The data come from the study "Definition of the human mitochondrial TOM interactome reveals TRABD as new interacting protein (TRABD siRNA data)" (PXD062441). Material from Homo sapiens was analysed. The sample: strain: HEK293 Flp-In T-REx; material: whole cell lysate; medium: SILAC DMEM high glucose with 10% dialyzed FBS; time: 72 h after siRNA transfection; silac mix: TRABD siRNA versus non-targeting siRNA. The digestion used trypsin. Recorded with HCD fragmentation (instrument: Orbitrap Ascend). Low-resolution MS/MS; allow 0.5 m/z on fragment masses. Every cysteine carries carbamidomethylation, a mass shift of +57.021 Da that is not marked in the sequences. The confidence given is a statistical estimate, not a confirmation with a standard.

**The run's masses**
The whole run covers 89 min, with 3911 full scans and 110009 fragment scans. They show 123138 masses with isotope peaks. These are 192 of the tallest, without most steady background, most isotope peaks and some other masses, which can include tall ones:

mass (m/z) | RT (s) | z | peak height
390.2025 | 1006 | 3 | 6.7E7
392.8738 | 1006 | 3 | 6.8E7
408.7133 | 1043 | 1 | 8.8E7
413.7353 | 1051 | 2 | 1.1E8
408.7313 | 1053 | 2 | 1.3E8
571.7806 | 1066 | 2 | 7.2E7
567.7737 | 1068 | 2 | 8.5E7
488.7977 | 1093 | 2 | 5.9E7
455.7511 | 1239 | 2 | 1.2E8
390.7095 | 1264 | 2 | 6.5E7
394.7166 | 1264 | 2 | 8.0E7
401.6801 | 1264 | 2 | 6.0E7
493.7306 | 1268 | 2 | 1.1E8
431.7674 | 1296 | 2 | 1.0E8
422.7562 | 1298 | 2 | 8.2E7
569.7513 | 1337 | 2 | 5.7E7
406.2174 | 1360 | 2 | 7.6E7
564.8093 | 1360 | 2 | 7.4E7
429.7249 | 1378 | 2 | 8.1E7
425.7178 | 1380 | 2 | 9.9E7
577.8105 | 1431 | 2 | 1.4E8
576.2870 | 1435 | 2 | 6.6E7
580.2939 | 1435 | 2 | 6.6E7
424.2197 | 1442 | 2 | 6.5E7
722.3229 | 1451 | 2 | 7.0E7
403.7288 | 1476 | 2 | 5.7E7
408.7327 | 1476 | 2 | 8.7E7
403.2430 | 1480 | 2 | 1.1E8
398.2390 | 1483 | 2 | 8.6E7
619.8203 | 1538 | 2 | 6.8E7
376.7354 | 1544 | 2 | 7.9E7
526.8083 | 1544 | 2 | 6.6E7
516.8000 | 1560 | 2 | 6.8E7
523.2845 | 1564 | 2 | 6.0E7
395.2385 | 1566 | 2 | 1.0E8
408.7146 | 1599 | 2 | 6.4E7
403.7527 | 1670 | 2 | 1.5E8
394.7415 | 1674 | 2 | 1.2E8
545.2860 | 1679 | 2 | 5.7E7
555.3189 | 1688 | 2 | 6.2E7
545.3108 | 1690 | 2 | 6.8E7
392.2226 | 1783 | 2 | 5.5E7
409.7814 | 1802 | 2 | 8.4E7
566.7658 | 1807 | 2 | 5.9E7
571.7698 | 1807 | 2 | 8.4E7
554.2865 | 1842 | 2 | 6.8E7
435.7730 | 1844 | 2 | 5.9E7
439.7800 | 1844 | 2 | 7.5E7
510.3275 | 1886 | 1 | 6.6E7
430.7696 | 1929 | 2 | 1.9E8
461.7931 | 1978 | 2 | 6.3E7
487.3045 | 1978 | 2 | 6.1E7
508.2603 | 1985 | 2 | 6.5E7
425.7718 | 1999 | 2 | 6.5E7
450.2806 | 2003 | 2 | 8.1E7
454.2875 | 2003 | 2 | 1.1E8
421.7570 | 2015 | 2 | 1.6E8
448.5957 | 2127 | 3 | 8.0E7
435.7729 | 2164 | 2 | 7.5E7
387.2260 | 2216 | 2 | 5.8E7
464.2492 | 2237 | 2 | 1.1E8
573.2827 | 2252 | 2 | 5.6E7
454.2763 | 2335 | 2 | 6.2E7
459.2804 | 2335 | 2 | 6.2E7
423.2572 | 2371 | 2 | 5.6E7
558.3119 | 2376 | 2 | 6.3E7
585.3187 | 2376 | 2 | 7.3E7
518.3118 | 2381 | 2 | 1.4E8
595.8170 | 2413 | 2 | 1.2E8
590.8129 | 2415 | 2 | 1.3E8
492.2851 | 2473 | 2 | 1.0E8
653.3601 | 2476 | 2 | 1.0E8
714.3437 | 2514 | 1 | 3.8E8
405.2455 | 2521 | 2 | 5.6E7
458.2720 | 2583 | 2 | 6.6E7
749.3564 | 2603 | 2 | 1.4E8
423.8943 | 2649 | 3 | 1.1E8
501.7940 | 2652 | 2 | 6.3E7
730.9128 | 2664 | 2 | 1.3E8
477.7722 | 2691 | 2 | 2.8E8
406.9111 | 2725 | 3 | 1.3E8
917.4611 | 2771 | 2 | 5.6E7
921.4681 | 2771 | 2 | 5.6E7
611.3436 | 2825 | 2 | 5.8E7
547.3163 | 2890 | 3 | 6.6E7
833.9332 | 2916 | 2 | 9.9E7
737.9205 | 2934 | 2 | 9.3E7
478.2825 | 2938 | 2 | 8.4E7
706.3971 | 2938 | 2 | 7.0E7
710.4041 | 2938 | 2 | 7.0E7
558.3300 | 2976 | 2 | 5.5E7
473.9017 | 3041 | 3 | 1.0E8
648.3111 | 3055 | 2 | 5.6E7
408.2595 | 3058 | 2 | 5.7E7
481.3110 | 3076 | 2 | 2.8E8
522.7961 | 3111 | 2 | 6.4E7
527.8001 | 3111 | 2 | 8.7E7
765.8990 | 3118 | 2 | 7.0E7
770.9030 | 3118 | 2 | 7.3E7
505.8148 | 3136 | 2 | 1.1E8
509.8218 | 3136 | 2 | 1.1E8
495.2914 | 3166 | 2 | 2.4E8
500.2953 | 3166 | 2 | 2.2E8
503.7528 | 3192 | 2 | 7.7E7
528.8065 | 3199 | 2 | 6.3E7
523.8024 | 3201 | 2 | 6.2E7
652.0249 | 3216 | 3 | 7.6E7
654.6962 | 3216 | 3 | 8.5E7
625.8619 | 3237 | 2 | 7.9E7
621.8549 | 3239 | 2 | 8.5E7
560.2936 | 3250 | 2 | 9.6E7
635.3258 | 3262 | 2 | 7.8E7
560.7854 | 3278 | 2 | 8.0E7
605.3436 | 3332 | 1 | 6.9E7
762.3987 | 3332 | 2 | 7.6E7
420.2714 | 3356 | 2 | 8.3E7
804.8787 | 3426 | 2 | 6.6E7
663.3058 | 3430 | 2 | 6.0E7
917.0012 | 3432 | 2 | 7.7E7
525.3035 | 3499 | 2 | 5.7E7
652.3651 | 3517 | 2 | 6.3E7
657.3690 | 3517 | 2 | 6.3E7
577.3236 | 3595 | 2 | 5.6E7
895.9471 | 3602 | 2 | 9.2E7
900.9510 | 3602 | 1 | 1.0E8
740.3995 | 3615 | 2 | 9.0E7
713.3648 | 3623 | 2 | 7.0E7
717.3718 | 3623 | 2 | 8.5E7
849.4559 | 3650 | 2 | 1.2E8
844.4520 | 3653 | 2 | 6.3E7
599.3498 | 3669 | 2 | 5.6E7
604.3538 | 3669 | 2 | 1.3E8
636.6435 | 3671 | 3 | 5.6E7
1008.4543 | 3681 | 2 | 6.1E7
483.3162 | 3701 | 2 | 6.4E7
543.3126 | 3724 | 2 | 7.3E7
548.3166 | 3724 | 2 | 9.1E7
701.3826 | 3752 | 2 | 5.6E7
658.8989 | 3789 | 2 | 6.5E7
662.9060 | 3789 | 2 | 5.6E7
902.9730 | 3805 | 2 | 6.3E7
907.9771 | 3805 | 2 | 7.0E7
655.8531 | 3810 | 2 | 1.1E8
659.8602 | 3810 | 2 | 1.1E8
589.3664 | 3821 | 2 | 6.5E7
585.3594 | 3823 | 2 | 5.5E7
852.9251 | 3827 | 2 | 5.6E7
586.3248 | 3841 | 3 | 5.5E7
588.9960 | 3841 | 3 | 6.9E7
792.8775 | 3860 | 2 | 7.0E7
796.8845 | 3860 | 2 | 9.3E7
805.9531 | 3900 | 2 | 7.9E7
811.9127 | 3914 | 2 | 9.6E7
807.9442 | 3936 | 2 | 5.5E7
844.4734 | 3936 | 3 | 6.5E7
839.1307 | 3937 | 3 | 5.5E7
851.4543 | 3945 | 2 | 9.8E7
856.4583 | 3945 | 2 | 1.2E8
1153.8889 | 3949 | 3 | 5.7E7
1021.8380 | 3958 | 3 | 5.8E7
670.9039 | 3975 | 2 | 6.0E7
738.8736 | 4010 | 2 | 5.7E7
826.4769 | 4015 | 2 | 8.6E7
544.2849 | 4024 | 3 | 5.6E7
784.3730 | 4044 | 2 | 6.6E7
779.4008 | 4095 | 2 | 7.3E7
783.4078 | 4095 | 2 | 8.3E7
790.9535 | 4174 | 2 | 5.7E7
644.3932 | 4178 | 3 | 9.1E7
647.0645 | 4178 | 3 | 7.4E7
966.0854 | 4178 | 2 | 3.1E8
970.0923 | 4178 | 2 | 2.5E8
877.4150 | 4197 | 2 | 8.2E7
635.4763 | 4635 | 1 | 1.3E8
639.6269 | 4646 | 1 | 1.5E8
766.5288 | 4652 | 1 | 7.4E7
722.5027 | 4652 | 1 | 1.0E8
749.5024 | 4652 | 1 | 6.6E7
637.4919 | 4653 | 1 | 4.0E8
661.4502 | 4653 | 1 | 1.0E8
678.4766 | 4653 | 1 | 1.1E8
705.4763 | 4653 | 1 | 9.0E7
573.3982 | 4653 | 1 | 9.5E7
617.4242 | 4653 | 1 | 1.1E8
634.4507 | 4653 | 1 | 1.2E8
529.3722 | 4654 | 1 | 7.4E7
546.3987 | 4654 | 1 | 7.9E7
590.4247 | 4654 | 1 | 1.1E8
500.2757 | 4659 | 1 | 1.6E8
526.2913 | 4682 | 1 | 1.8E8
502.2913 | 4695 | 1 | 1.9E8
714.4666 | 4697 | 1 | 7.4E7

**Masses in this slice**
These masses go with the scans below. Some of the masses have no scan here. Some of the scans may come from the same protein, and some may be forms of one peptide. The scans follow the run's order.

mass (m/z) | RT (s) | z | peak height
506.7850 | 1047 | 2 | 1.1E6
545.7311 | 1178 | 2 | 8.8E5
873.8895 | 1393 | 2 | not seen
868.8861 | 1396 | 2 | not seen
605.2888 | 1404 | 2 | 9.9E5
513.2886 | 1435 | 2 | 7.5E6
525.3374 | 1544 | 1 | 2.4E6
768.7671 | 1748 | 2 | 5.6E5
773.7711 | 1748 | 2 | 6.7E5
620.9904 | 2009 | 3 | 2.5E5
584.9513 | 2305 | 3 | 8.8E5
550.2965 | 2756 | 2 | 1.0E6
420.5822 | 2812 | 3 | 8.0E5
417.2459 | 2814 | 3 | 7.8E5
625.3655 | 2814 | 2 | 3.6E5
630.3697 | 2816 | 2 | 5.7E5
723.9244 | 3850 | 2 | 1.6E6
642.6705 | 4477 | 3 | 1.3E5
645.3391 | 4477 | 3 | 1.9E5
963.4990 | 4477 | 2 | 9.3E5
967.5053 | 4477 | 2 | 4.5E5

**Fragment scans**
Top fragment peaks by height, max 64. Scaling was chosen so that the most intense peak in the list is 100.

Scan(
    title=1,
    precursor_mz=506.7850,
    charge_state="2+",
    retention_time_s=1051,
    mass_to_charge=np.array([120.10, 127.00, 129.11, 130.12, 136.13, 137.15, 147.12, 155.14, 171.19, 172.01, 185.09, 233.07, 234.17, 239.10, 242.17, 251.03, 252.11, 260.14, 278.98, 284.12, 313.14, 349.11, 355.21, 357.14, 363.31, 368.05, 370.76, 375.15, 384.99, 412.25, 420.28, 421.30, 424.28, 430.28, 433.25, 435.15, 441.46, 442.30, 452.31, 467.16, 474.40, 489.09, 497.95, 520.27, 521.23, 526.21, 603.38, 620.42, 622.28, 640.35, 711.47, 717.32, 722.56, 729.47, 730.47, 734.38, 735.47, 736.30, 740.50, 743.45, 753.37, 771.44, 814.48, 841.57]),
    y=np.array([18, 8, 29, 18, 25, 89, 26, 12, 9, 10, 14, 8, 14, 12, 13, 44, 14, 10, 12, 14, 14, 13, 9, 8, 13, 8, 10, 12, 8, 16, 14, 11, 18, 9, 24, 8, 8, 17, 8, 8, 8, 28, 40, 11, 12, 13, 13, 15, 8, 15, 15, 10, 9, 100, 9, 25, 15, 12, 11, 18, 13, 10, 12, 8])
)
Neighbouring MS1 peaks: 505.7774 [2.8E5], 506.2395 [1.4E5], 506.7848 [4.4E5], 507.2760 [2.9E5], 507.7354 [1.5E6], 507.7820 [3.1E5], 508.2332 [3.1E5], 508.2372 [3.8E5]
Candidate peptides:
#1 FK[Label:13C(6)15N(2)]GTESISK[Label:13C(6)15N(2)]: confident, 99%
From: Peptidyl-prolyl cis-trans isomerase FKBP3 (FKBP3, Q00688)
Annotated peaks:
- 729.47: y7
- 137.15: y1-H2O
- 497.95: parent-H2O^2
- 442.30: y4 or b4
- 640.35: b6-H2O
- 284.12: b2
- 313.14: a3
- 242.17: y2
- 753.37: b7-H2O
- 155.14: y1
- 771.44: b7
- 730.47: y7 13C
- 355.21: y3

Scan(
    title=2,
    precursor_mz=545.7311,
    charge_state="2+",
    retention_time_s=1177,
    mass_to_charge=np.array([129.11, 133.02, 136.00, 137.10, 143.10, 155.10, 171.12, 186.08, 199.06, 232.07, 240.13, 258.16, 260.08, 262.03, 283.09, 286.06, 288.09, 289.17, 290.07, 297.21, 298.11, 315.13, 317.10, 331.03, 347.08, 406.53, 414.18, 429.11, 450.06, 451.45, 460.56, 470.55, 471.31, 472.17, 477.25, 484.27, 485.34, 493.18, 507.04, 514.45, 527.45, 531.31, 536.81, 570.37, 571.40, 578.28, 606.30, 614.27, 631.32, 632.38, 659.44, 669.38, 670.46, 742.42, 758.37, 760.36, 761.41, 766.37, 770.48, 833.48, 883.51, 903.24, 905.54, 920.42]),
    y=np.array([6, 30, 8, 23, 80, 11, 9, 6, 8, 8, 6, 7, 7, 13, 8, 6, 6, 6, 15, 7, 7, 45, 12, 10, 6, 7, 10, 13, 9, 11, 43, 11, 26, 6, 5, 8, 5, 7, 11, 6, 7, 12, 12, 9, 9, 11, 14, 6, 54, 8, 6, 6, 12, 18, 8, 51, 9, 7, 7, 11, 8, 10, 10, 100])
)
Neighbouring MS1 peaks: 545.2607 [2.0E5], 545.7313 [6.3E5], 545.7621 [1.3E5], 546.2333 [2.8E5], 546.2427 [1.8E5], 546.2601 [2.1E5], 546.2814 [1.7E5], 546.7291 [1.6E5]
Candidate peptides:
#1 GICECGVCK[Label:13C(6)15N(2)]: confident, 99%
From: Integrin beta-1 (ITGB1, P05556)
Annotated peaks:
- 920.42: y7
- 143.10: a2
- 631.32: y5
- 760.36: y6
- 315.13: y2
- 460.56: y7^2
- 471.31: y4
- 137.10: y1-H2O
- 536.81: parent-H2O^2
- 155.10: y1
- 414.18: y3
- 171.12: b2
- 761.41: y6 13C
- 758.37: b7-H2O
- 632.38: y5 13C
- 298.11: y2-NH3
- 297.21: y2-H2O
- 614.27: y5-NH3
- 472.17: y4 13C

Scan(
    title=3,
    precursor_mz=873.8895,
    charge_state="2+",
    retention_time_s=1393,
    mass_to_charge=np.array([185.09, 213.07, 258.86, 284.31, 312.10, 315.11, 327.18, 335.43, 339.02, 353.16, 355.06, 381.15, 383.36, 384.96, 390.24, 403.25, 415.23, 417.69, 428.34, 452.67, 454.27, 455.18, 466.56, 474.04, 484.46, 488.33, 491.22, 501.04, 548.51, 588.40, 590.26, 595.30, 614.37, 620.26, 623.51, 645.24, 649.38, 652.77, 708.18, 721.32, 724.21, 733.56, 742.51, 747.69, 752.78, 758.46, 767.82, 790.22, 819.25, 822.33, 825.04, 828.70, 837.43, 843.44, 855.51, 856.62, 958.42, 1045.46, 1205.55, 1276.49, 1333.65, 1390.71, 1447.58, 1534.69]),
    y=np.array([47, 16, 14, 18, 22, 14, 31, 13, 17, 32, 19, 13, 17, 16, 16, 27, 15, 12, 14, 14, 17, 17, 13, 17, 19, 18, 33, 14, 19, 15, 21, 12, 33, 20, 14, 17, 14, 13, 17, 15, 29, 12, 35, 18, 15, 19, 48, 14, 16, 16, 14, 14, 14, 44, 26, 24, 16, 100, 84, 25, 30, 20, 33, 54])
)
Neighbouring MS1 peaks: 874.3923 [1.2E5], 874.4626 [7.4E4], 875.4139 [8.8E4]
Candidate peptides:
#1 LVSGGGACSDTGACTPAR[Label:13C(6)15N(4)]: confident, 99%
From: Protein Hook homolog 1 (HOOK1, Q9UJC3)
Annotated peaks:
- 1045.46: y10
- 1205.55: y11
- 1534.69: y16
- 767.82: y16^2
- 185.09: y1
- 843.44: y8
- 742.51: y7
- 614.37: y5
- 1447.58: y15
- 353.16: y3
- 1333.65: y13
- 1276.49: y12
- 1390.71: y14
- 454.27: y4
- 213.07: b2
- 958.42: y9

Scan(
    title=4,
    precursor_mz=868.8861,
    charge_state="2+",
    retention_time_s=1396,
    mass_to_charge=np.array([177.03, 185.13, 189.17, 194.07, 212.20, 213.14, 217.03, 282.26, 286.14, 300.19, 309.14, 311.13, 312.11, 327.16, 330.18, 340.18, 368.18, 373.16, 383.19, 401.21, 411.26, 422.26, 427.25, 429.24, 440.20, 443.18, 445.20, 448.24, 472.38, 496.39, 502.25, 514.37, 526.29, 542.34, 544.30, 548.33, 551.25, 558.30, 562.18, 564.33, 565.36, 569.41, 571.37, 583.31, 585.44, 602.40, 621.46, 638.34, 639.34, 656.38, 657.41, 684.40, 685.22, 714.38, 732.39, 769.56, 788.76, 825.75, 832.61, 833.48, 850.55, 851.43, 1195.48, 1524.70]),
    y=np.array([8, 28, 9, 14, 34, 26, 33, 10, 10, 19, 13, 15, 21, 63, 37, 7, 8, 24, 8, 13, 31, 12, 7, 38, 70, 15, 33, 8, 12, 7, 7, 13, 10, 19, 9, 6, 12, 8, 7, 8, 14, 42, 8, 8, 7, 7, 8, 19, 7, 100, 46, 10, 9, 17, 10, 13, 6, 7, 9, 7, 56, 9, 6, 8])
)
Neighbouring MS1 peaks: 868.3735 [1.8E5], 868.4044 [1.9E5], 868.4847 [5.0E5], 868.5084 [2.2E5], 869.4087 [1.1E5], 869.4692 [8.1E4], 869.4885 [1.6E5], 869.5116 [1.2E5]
Against scan 3, this peptide measures about 10.01 Da lighter. Moved by the same mass: scan 3's y7 to 732.39, y11 to 1195.48, y16 to 1524.70.
Candidate peptides:
#1 LVSGGGACSDTGACTPAR: probable, 90%
From: Protein Hook homolog 1 (HOOK1, Q9UJC3)
Annotated peaks:
- 185.13: a2
- 300.19: b3
- 542.34: b7
- 714.38: y7-H2O
- 443.18: a6
- 514.37: a7
- 684.40: b8-H2O
- 282.26: b3-H2O
- 732.39: y7
- 1524.70: y16
- 427.25: y4-NH3
- 340.18: b4-NH3
- 1195.48: y11

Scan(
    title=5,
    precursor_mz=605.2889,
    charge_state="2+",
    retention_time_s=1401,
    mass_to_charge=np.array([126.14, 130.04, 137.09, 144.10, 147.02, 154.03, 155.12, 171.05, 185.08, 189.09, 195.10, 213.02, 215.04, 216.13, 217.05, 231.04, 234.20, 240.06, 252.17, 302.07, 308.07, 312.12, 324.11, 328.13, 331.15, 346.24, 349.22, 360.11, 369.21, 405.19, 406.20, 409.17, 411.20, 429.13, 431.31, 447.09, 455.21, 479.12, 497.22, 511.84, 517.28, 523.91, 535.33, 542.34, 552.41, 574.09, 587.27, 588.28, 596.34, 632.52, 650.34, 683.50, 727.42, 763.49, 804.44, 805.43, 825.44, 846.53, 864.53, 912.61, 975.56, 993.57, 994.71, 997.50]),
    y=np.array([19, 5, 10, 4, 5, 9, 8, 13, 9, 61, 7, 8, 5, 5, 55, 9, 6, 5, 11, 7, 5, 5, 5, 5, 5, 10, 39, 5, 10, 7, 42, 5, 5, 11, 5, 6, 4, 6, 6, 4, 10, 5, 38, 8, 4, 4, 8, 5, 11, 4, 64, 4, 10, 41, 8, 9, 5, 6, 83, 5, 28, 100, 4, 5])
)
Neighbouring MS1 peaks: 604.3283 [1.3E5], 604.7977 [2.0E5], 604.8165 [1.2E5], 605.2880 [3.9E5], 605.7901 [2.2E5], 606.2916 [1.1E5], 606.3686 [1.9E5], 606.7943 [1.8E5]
Candidate peptides:
#1 SEETLDEGPPK[Label:13C(6)15N(2)]: confident, 99%
From: Peptidyl-prolyl cis-trans isomerase FKBP3 (FKBP3, Q00688)
Annotated peaks:
- 993.57: y9
- 864.53: y8
- 650.34: y6
- 189.09: a2
- 217.05: b2
- 406.20: y4
- 763.49: y7
- 349.22: y3
- 535.33: y5
- 975.56: y9-H2O
- 596.34: parent-H2O^2
- 252.17: y2
- 429.13: b4-H2O
- 137.09: y1-H2O
- 517.28: y5-H2O
- 346.24: b3
- 804.44: b7
- 542.34: b5-H2O
- 447.09: b4
- 846.53: y8-H2O
- 234.20: y2-H2O
- 328.13: b3-H2O
- 331.15: y3-H2O
- 994.71: y9 13C

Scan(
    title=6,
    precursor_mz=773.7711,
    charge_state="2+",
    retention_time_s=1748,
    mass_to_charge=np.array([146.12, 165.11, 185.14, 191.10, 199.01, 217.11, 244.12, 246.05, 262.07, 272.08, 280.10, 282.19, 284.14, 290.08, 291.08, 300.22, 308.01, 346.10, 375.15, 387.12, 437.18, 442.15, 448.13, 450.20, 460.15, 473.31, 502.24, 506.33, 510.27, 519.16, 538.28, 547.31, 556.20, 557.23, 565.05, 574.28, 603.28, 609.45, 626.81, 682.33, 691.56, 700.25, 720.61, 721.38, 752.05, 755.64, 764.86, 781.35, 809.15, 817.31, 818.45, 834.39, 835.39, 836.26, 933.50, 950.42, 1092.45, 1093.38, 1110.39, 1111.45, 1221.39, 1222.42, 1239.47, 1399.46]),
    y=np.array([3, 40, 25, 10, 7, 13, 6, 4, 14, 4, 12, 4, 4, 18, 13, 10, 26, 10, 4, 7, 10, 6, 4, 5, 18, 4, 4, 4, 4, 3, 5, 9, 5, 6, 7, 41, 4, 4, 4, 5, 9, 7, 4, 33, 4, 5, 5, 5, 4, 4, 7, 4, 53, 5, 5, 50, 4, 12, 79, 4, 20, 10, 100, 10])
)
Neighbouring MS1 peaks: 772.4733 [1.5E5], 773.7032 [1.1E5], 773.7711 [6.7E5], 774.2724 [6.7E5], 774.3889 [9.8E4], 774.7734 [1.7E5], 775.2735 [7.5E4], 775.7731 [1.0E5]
Candidate peptides:
#1 FCECDNFNCDR[Label:13C(6)15N(4)]: confident, 99%
From: Integrin beta-1 (ITGB1, P05556)
Annotated peaks:
- 1239.47: y9
- 1110.39: y8
- 835.39: y6
- 950.42: y7
- 574.28: y4
- 721.38: y5
- 308.01: b2
- 185.14: y1
- 1221.39: y9-H2O
- 290.08: b2-H2O
- 460.15: y3
- 280.10: a2
- 1093.38: y8-NH3
- 437.18: b3
- 1399.46: y10
- 300.22: y2
- 691.56: y10-H2O^2
- 700.25: y10^2
- 557.23: y4-NH3
- 442.15: y3-H2O
- 556.20: y4-H2O
- 836.26: y6 13C
- 764.86: parent-H2O^2
- 1111.45: y8 13C
- 817.31: y6-H2O
- 1092.45: y8-H2O
- 282.19: y2-H2O

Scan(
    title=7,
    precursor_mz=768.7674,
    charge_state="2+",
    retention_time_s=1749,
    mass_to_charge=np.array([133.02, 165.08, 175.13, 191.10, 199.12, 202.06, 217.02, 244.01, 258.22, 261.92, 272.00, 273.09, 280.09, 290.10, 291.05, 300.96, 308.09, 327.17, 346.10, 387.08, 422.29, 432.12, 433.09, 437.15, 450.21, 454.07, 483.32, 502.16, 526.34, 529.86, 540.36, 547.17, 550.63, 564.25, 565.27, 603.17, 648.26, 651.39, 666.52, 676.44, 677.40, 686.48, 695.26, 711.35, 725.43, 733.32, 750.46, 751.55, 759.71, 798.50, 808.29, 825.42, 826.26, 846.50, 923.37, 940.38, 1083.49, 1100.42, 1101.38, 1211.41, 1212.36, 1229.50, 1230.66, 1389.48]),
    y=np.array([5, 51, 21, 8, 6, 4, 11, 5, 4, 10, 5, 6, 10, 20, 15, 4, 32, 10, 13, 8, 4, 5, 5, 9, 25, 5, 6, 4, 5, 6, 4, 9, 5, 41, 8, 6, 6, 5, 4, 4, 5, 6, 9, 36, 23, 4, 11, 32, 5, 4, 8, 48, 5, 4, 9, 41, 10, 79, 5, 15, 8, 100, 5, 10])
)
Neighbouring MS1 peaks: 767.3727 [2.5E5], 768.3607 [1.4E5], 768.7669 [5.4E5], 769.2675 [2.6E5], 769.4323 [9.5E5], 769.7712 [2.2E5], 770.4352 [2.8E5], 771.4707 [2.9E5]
Compared with scan 6, the neutral mass is about 10.01 Da lighter. Shared peaks include that scan's b2 and b3. Moved by the same mass: scan 6's y1 to 175.13, y3 to 450.21, y4 to 564.25, y5 to 711.35, y6 to 825.42.
Candidate peptides:
#1 FCECDNFNCDR: confident, 99%
From: Integrin beta-1 (ITGB1, P05556)
Annotated peaks:
- 1229.50: y9
- 1100.42: y8
- 825.42: y6
- 940.38: y7
- 564.25: y4
- 711.35: y5
- 308.09: b2
- 450.21: y3
- 175.13: y1
- 290.10: b2-H2O or y2
- 1211.41: y9-H2O
- 1389.48: y10
- 280.09: a2
- 437.15: b3
- 547.17: y4-NH3
- 923.37: y7-NH3
- 695.26: y10^2
- 1212.36: y9-H2O 13C
- 565.27: y4 13C
- 273.09: y2-NH3
- 1230.66: y9 13C
- 550.63: y8^2
- 1101.38: y8 13C
- 433.09: y3-NH3
- 826.26: b6
- 759.71: parent-H2O^2
- 432.12: y3-H2O

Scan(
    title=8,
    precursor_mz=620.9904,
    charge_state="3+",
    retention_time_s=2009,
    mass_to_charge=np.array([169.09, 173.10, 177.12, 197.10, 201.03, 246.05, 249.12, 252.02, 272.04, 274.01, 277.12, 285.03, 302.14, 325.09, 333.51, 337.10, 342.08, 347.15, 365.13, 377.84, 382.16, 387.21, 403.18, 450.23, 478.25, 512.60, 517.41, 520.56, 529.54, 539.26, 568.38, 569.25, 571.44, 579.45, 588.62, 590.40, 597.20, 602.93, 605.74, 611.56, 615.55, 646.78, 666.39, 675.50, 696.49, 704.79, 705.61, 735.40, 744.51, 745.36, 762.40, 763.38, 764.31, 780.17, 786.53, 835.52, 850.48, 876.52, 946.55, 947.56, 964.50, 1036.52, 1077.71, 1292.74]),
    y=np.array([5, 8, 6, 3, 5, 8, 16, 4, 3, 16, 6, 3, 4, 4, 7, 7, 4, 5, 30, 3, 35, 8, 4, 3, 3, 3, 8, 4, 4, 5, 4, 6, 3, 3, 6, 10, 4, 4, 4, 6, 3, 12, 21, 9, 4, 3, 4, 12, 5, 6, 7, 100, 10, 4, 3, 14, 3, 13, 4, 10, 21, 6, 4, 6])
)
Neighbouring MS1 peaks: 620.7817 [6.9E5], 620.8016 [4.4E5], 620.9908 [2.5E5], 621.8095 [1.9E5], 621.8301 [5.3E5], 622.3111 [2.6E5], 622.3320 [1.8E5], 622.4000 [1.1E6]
Candidate peptides:
#1 DK[Label:13C(6)15N(2)]LPQPVQPDPVSHCK[Label:13C(6)15N(2)]: probable, 90%
From: Integrin beta-1 (ITGB1, P05556)
Annotated peaks:
- 365.13: b3
- 735.40: y6
- 947.56: y8
- 590.40: b5
- 539.26: y4
- 705.61: b13^2
- 786.53: b7
- 850.48: y7

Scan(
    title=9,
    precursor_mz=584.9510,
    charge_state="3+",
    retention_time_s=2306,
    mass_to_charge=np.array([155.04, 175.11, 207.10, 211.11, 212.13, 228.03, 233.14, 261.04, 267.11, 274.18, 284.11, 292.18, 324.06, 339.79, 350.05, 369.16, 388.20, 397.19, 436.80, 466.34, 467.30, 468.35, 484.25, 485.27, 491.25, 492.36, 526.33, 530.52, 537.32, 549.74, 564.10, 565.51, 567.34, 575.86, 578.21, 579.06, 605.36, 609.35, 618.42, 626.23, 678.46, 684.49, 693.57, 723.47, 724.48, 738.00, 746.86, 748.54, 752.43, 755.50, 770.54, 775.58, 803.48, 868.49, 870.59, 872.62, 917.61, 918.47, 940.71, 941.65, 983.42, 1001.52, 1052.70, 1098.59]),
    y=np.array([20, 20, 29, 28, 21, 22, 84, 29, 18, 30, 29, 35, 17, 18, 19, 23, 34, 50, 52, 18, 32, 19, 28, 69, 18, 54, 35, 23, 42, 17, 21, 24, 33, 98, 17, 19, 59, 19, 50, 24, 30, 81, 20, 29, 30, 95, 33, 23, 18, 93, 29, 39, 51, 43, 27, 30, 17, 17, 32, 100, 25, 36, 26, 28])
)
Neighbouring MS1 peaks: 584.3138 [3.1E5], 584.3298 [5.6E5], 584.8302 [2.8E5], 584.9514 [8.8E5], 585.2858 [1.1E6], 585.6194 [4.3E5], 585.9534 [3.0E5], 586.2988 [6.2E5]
Candidate peptides:
#1 FLQEHGSDSFLAEHK[Label:13C(6)15N(2)]: confident, 99%
From: Peptidyl-prolyl cis-trans isomerase FKBP3 (FKBP3, Q00688)
Annotated peaks:
- 233.14: a2
- 605.36: y5
- 492.36: y4
- 803.48: y14^2
- 618.42: y11^2
- 1001.52: b9
- 292.18: y2
- 746.86: y13^2
- 274.18: y2-H2O
- 261.04: b2
- 1098.59: y10
- 983.42: b9-H2O
- 155.04: y1
- 579.06: parent-H2O^3
- 752.43: y6
- 549.74: y10^2

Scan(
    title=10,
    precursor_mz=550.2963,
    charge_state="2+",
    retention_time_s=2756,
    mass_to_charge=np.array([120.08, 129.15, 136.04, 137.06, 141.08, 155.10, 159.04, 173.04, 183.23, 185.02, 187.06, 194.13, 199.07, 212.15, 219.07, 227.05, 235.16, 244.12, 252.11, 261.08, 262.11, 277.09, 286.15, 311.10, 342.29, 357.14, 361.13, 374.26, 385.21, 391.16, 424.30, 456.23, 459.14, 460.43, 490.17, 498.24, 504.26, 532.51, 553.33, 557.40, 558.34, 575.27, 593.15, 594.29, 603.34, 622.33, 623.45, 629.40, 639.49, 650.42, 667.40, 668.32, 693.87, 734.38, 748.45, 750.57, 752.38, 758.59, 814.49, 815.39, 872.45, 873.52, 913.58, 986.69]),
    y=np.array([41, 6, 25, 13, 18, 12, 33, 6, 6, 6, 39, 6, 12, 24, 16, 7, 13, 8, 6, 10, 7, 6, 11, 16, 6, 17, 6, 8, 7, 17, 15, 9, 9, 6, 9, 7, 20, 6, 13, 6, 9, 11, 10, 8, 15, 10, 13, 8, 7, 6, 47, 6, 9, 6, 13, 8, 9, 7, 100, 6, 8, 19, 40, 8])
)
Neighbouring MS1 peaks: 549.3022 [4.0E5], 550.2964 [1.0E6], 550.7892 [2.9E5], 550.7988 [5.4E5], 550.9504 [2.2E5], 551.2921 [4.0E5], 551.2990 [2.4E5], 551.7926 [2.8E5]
Candidate peptides:
#1 GEVFNELVGK[Label:13C(6)15N(2)]: confident, 99%
From: Integrin beta-1 (ITGB1, P05556)
Annotated peaks:
- 814.49: y7
- 667.40: y6
- 120.08: F immonium
- 913.58: y8
- 187.06: b2
- 159.04: a2
- 212.15: y2
- 311.10: y3
- 424.30: y4
- 553.33: y5
- 155.10: y1
- 286.15: b3
- 277.09: y5^2
- 194.13: y2-H2O
- 815.39: y7 13C
- 668.32: y6 13C
- 650.42: y6-NH3

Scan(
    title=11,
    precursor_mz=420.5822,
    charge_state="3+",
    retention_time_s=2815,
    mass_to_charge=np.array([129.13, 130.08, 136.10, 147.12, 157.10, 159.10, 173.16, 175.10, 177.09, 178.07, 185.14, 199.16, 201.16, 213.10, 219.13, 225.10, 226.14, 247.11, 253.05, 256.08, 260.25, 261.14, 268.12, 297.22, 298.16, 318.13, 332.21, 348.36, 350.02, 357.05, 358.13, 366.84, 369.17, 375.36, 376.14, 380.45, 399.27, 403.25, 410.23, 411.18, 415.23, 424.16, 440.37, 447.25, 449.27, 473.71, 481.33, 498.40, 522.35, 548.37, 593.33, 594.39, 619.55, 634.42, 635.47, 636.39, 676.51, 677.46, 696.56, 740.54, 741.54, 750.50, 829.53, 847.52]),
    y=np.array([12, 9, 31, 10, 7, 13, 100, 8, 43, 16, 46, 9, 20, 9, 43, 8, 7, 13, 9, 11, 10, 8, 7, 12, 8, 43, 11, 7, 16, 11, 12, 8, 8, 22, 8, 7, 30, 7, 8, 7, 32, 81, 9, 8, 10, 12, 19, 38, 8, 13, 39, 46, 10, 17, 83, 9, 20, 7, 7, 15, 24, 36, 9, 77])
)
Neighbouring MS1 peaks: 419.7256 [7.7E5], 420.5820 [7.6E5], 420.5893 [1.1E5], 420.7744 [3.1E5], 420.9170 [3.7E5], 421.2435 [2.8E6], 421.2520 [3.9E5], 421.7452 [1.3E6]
Candidate peptides:
#1 SLLVPDHVITR[Label:13C(6)15N(4)]: confident, 99%
From: Adenylate kinase 4, mitochondrial (AK4, P27144)
Annotated peaks:
- 173.16: a2
- 635.47: y5
- 424.16: y7^2
- 847.52: y7
- 185.14: y1
- 318.13: y5^2
- 498.40: y4
- 750.50: y6
- 399.27: y3
- 201.16: b2
- 481.33: y4-NH3
- 473.71: y8^2
- 636.39: y5 13C
- 829.53: y7-H2O
- 268.12: y2-H2O

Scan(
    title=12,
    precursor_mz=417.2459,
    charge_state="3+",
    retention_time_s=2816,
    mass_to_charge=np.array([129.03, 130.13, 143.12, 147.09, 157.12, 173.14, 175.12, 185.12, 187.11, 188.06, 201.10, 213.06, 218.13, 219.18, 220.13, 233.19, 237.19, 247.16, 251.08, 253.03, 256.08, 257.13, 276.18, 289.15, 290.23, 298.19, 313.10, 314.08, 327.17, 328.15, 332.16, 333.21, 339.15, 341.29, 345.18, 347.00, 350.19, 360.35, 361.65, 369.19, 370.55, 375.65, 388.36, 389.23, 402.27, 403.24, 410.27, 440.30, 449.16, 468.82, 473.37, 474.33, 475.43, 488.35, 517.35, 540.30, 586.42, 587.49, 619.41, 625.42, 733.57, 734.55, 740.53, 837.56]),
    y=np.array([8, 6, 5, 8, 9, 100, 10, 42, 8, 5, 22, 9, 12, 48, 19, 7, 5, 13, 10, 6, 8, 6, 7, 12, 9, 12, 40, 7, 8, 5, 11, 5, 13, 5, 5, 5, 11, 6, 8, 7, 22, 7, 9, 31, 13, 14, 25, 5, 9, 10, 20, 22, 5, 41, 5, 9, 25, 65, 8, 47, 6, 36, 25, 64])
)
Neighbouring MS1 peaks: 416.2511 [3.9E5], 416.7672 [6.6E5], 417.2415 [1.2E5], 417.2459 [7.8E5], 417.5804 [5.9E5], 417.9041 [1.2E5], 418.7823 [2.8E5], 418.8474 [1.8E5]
Compared with scan 11, this peptide measures about 10.01 Da lighter. The peaks in common include scan 11's b2. Shifted by that mass: scan 11's y1 to 175.12, y3 to 389.23, y4 to 488.35, y6 to 740.53, y7 to 837.56.
Candidate peptides:
#1 SLLVPDHVITR: confident, 99%
From: Adenylate kinase 4, mitochondrial (AK4, P27144)
Annotated peaks:
- 173.14: a2
- 837.56: y7
- 625.42: y5 or b6
- 488.35: y4
- 389.23: y3
- 740.53: y6
- 201.10: b2
- 468.82: y8^2
- 175.12: y1
- 157.12: y1-H2O
- 276.18: y2

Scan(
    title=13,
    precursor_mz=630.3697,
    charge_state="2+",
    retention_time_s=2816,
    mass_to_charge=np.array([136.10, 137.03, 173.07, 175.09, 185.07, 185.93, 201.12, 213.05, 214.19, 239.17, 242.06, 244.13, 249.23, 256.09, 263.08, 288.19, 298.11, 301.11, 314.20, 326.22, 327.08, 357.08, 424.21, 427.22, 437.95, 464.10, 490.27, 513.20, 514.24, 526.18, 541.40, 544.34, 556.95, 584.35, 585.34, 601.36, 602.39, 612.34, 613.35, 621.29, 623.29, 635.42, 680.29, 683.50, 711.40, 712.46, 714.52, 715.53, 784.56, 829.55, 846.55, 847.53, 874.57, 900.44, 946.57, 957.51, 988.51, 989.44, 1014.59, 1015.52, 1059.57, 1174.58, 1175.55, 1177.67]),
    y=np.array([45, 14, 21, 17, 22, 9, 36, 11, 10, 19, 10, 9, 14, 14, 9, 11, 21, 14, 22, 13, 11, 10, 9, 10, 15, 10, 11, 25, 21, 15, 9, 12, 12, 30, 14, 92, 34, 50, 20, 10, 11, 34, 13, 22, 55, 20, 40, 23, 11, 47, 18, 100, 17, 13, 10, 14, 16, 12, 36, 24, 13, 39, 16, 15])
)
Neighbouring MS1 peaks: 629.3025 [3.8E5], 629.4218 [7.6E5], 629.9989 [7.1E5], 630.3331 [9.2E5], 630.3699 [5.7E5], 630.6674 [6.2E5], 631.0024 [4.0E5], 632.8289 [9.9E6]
The same neutral mass as scan 11, at another charge and at about the same time. Recurring here: that scan's b2, y1, y5, y7 and y7^2.
Candidate peptides:
#1 SLLVPDHVITR[Label:13C(6)15N(4)]: confident, 98%
From: Adenylate kinase 4, mitochondrial (AK4, P27144)
Annotated peaks:
- 847.53: y7
- 201.12: b2
- 635.42: y5
- 314.20: b3
- 185.07: y1
- 173.07: a2
- 1059.57: y9
- 621.29: parent-H2O^2
- 946.57: y8
- 424.21: y7^2

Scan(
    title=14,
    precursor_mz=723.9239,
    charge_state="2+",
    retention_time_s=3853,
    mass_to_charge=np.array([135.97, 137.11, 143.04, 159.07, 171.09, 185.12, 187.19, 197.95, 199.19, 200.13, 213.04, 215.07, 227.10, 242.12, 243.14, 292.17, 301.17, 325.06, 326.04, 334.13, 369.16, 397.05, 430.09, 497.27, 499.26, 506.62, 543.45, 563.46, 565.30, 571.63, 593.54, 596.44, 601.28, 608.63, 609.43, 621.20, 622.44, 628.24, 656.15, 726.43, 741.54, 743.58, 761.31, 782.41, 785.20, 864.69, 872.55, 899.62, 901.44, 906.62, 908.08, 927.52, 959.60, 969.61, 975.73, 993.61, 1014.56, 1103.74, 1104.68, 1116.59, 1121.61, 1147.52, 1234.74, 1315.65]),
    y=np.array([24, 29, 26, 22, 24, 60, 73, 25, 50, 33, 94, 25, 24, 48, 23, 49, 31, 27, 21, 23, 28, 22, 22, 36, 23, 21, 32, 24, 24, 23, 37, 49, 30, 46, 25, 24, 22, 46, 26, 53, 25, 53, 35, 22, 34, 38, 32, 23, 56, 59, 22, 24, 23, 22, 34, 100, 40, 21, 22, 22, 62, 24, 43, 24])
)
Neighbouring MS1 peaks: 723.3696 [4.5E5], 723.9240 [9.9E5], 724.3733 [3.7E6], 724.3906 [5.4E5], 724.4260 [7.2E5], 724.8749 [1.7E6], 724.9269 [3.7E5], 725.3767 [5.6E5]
Candidate peptides:
#1 LVIQSYFVQTLK[Label:13C(6)15N(2)]: confident, 99%
From: Intraflagellar transport protein 25 homolog (IFT25, Q9Y547)
Annotated peaks:
- 993.61: y8
- 213.04: b2
- 1121.61: y9
- 185.12: a2
- 906.62: y7
- 743.58: y6
- 596.44: y5
- 1234.74: y10
- 497.27: y4
- 137.11: y1-H2O
- 369.16: y3
- 135.97: Y immonium
- 1104.68: y9-NH3

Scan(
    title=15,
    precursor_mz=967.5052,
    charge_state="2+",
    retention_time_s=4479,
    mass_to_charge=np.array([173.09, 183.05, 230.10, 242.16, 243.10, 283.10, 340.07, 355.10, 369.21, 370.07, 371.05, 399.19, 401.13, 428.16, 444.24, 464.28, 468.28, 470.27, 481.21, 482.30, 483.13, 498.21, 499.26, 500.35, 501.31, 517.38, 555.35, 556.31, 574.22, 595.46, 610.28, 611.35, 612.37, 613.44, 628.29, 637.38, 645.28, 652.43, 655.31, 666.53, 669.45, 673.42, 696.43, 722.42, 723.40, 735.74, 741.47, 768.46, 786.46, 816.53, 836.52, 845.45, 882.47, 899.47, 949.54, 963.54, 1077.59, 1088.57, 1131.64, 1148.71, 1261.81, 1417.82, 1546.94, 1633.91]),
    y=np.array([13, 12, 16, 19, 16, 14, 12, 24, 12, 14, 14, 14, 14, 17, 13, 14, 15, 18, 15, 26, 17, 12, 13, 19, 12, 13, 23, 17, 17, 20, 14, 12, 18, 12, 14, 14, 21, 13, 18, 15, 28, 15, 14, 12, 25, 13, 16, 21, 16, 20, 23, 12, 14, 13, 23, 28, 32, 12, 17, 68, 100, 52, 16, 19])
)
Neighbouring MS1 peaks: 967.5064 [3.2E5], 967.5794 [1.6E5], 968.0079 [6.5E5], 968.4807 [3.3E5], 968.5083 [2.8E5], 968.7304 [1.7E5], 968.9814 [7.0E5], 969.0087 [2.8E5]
Candidate peptides:
#1 AGATSEGVLANFFNSLLSK[Label:13C(6)15N(2)]: confident, 99%
From: Cytoplasmic dynein 1 light intermediate chain 1 (DYNC1LI1, Q9Y6G9)
Annotated peaks:
- 1261.81: y11
- 1148.71: y10
- 1417.82: y13
- 1077.59: y9
- 669.45: y6
- 963.54: y8
- 555.35: y5
- 768.46: b9-H2O
- 645.28: a8
- 816.53: y7
- 1633.91: y15
- 242.16: y2
- 655.31: b8-H2O
- 574.22: b7
- 1131.64: y10-NH3
- 786.46: b9
- 1546.94: y14
- 468.28: y4
- 673.42: b8
- 283.10: b4-H2O
- 652.43: y6-NH3
- 517.38: b6
- 499.26: b6-H2O

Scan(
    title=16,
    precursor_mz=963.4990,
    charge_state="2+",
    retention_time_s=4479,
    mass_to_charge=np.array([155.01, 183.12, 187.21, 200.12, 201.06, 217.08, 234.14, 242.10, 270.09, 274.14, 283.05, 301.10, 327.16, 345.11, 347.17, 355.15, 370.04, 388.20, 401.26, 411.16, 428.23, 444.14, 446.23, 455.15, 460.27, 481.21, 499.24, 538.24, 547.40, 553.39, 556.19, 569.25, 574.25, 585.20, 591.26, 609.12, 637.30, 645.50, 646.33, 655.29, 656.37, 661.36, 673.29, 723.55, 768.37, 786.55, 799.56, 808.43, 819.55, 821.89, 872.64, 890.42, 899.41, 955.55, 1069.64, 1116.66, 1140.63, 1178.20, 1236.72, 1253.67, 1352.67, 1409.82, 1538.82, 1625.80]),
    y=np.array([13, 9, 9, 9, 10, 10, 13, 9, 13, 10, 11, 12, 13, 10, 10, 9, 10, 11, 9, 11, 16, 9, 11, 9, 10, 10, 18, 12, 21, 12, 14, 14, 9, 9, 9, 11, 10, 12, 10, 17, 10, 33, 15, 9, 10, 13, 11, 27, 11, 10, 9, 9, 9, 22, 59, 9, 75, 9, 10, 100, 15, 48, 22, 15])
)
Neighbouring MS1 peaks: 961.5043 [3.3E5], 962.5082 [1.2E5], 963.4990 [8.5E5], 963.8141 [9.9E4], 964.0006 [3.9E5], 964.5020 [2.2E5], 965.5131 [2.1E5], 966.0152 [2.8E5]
Compared with scan 15, the neutral mass is about 8.01 Da lighter. Shared peaks include that scan's b7 and b8. Moved by the same mass: that scan's y2 to 234.14, y4 to 460.27, y5 to 547.40, y6 to 661.36, y7 to 808.43.
Candidate peptides:
#1 AGATSEGVLANFFNSLLSK: confident, 99%
From: Cytoplasmic dynein 1 light intermediate chain 1 (DYNC1LI1, Q9Y6G9)
Annotated peaks:
- 1253.67: y11
- 1140.63: y10
- 1069.64: y9
- 1409.82: y13
- 661.36: y6
- 808.43: y7
- 1538.82: y14
- 955.55: y8
- 547.40: y5
- 499.24: b6-H2O
- 655.29: b8-H2O
- 1625.80: y15
- 1352.67: y12
- 673.29: b8
- 556.19: b7-H2O
- 234.14: y2
- 301.10: b4
- 283.05: b4-H2O
- 388.20: b5
- 460.27: y4
- 347.17: y3
- 768.37: b9-H2O
- 217.08: y2-NH3
- 899.41: y17^2
- 200.12: b3
- 574.25: b7

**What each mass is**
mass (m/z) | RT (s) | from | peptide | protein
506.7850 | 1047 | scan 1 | FK[Label:13C(6)15N(2)]GTESISK[Label:13C(6)15N(2)] | FKBP3
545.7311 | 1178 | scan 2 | GICECGVCK[Label:13C(6)15N(2)] | ITGB1
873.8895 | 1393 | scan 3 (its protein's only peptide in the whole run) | LVSGGGACSDTGACTPAR[Label:13C(6)15N(4)] | HOOK1 (rests on one peptide)
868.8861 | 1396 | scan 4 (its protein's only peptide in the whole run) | LVSGGGACSDTGACTPAR | HOOK1 (rests on one peptide)
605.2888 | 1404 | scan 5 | SEETLDEGPPK[Label:13C(6)15N(2)] | FKBP3
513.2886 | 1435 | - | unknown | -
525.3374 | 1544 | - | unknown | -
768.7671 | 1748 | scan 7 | FCECDNFNCDR | ITGB1
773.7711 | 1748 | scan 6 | FCECDNFNCDR[Label:13C(6)15N(4)] | ITGB1
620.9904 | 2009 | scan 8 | DK[Label:13C(6)15N(2)]LPQPVQPDPVSHCK[Label:13C(6)15N(2)] | ITGB1
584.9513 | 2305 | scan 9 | FLQEHGSDSFLAEHK[Label:13C(6)15N(2)] | FKBP3
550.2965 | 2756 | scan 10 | GEVFNELVGK[Label:13C(6)15N(2)] | ITGB1
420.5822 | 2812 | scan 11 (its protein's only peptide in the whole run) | SLLVPDHVITR[Label:13C(6)15N(4)] | AK4 (rests on one peptide)
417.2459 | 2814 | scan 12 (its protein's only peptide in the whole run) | SLLVPDHVITR | AK4 (rests on one peptide)
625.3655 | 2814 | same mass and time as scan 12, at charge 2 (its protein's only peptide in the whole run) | SLLVPDHVITR | AK4 (rests on one peptide)
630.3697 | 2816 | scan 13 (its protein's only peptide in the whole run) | SLLVPDHVITR[Label:13C(6)15N(4)] | AK4 (rests on one peptide)
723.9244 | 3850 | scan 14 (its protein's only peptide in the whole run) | LVIQSYFVQTLK[Label:13C(6)15N(2)] | IFT25 (rests on one peptide)
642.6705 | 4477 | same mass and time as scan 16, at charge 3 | AGATSEGVLANFFNSLLSK | DYNC1LI1
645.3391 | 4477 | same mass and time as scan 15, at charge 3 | AGATSEGVLANFFNSLLSK[Label:13C(6)15N(2)] | DYNC1LI1
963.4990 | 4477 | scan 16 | AGATSEGVLANFFNSLLSK | DYNC1LI1
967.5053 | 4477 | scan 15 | AGATSEGVLANFFNSLLSK[Label:13C(6)15N(2)] | DYNC1LI1

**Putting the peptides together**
- Scans 1, 5 and 9: 3 peptides of Peptidyl-prolyl cis-trans isomerase FKBP3 (FKBP3, Q00688). These scans cover residues 28-42, 72-80 and 100-110 of its 224 residues.
- Scans 2, 6, 7, 8 and 10: 4 peptides of Integrin beta-1 (ITGB1, P05556). These scans cover residues 229-238, 552-562, 611-619 and 677-692 of its 798 residues.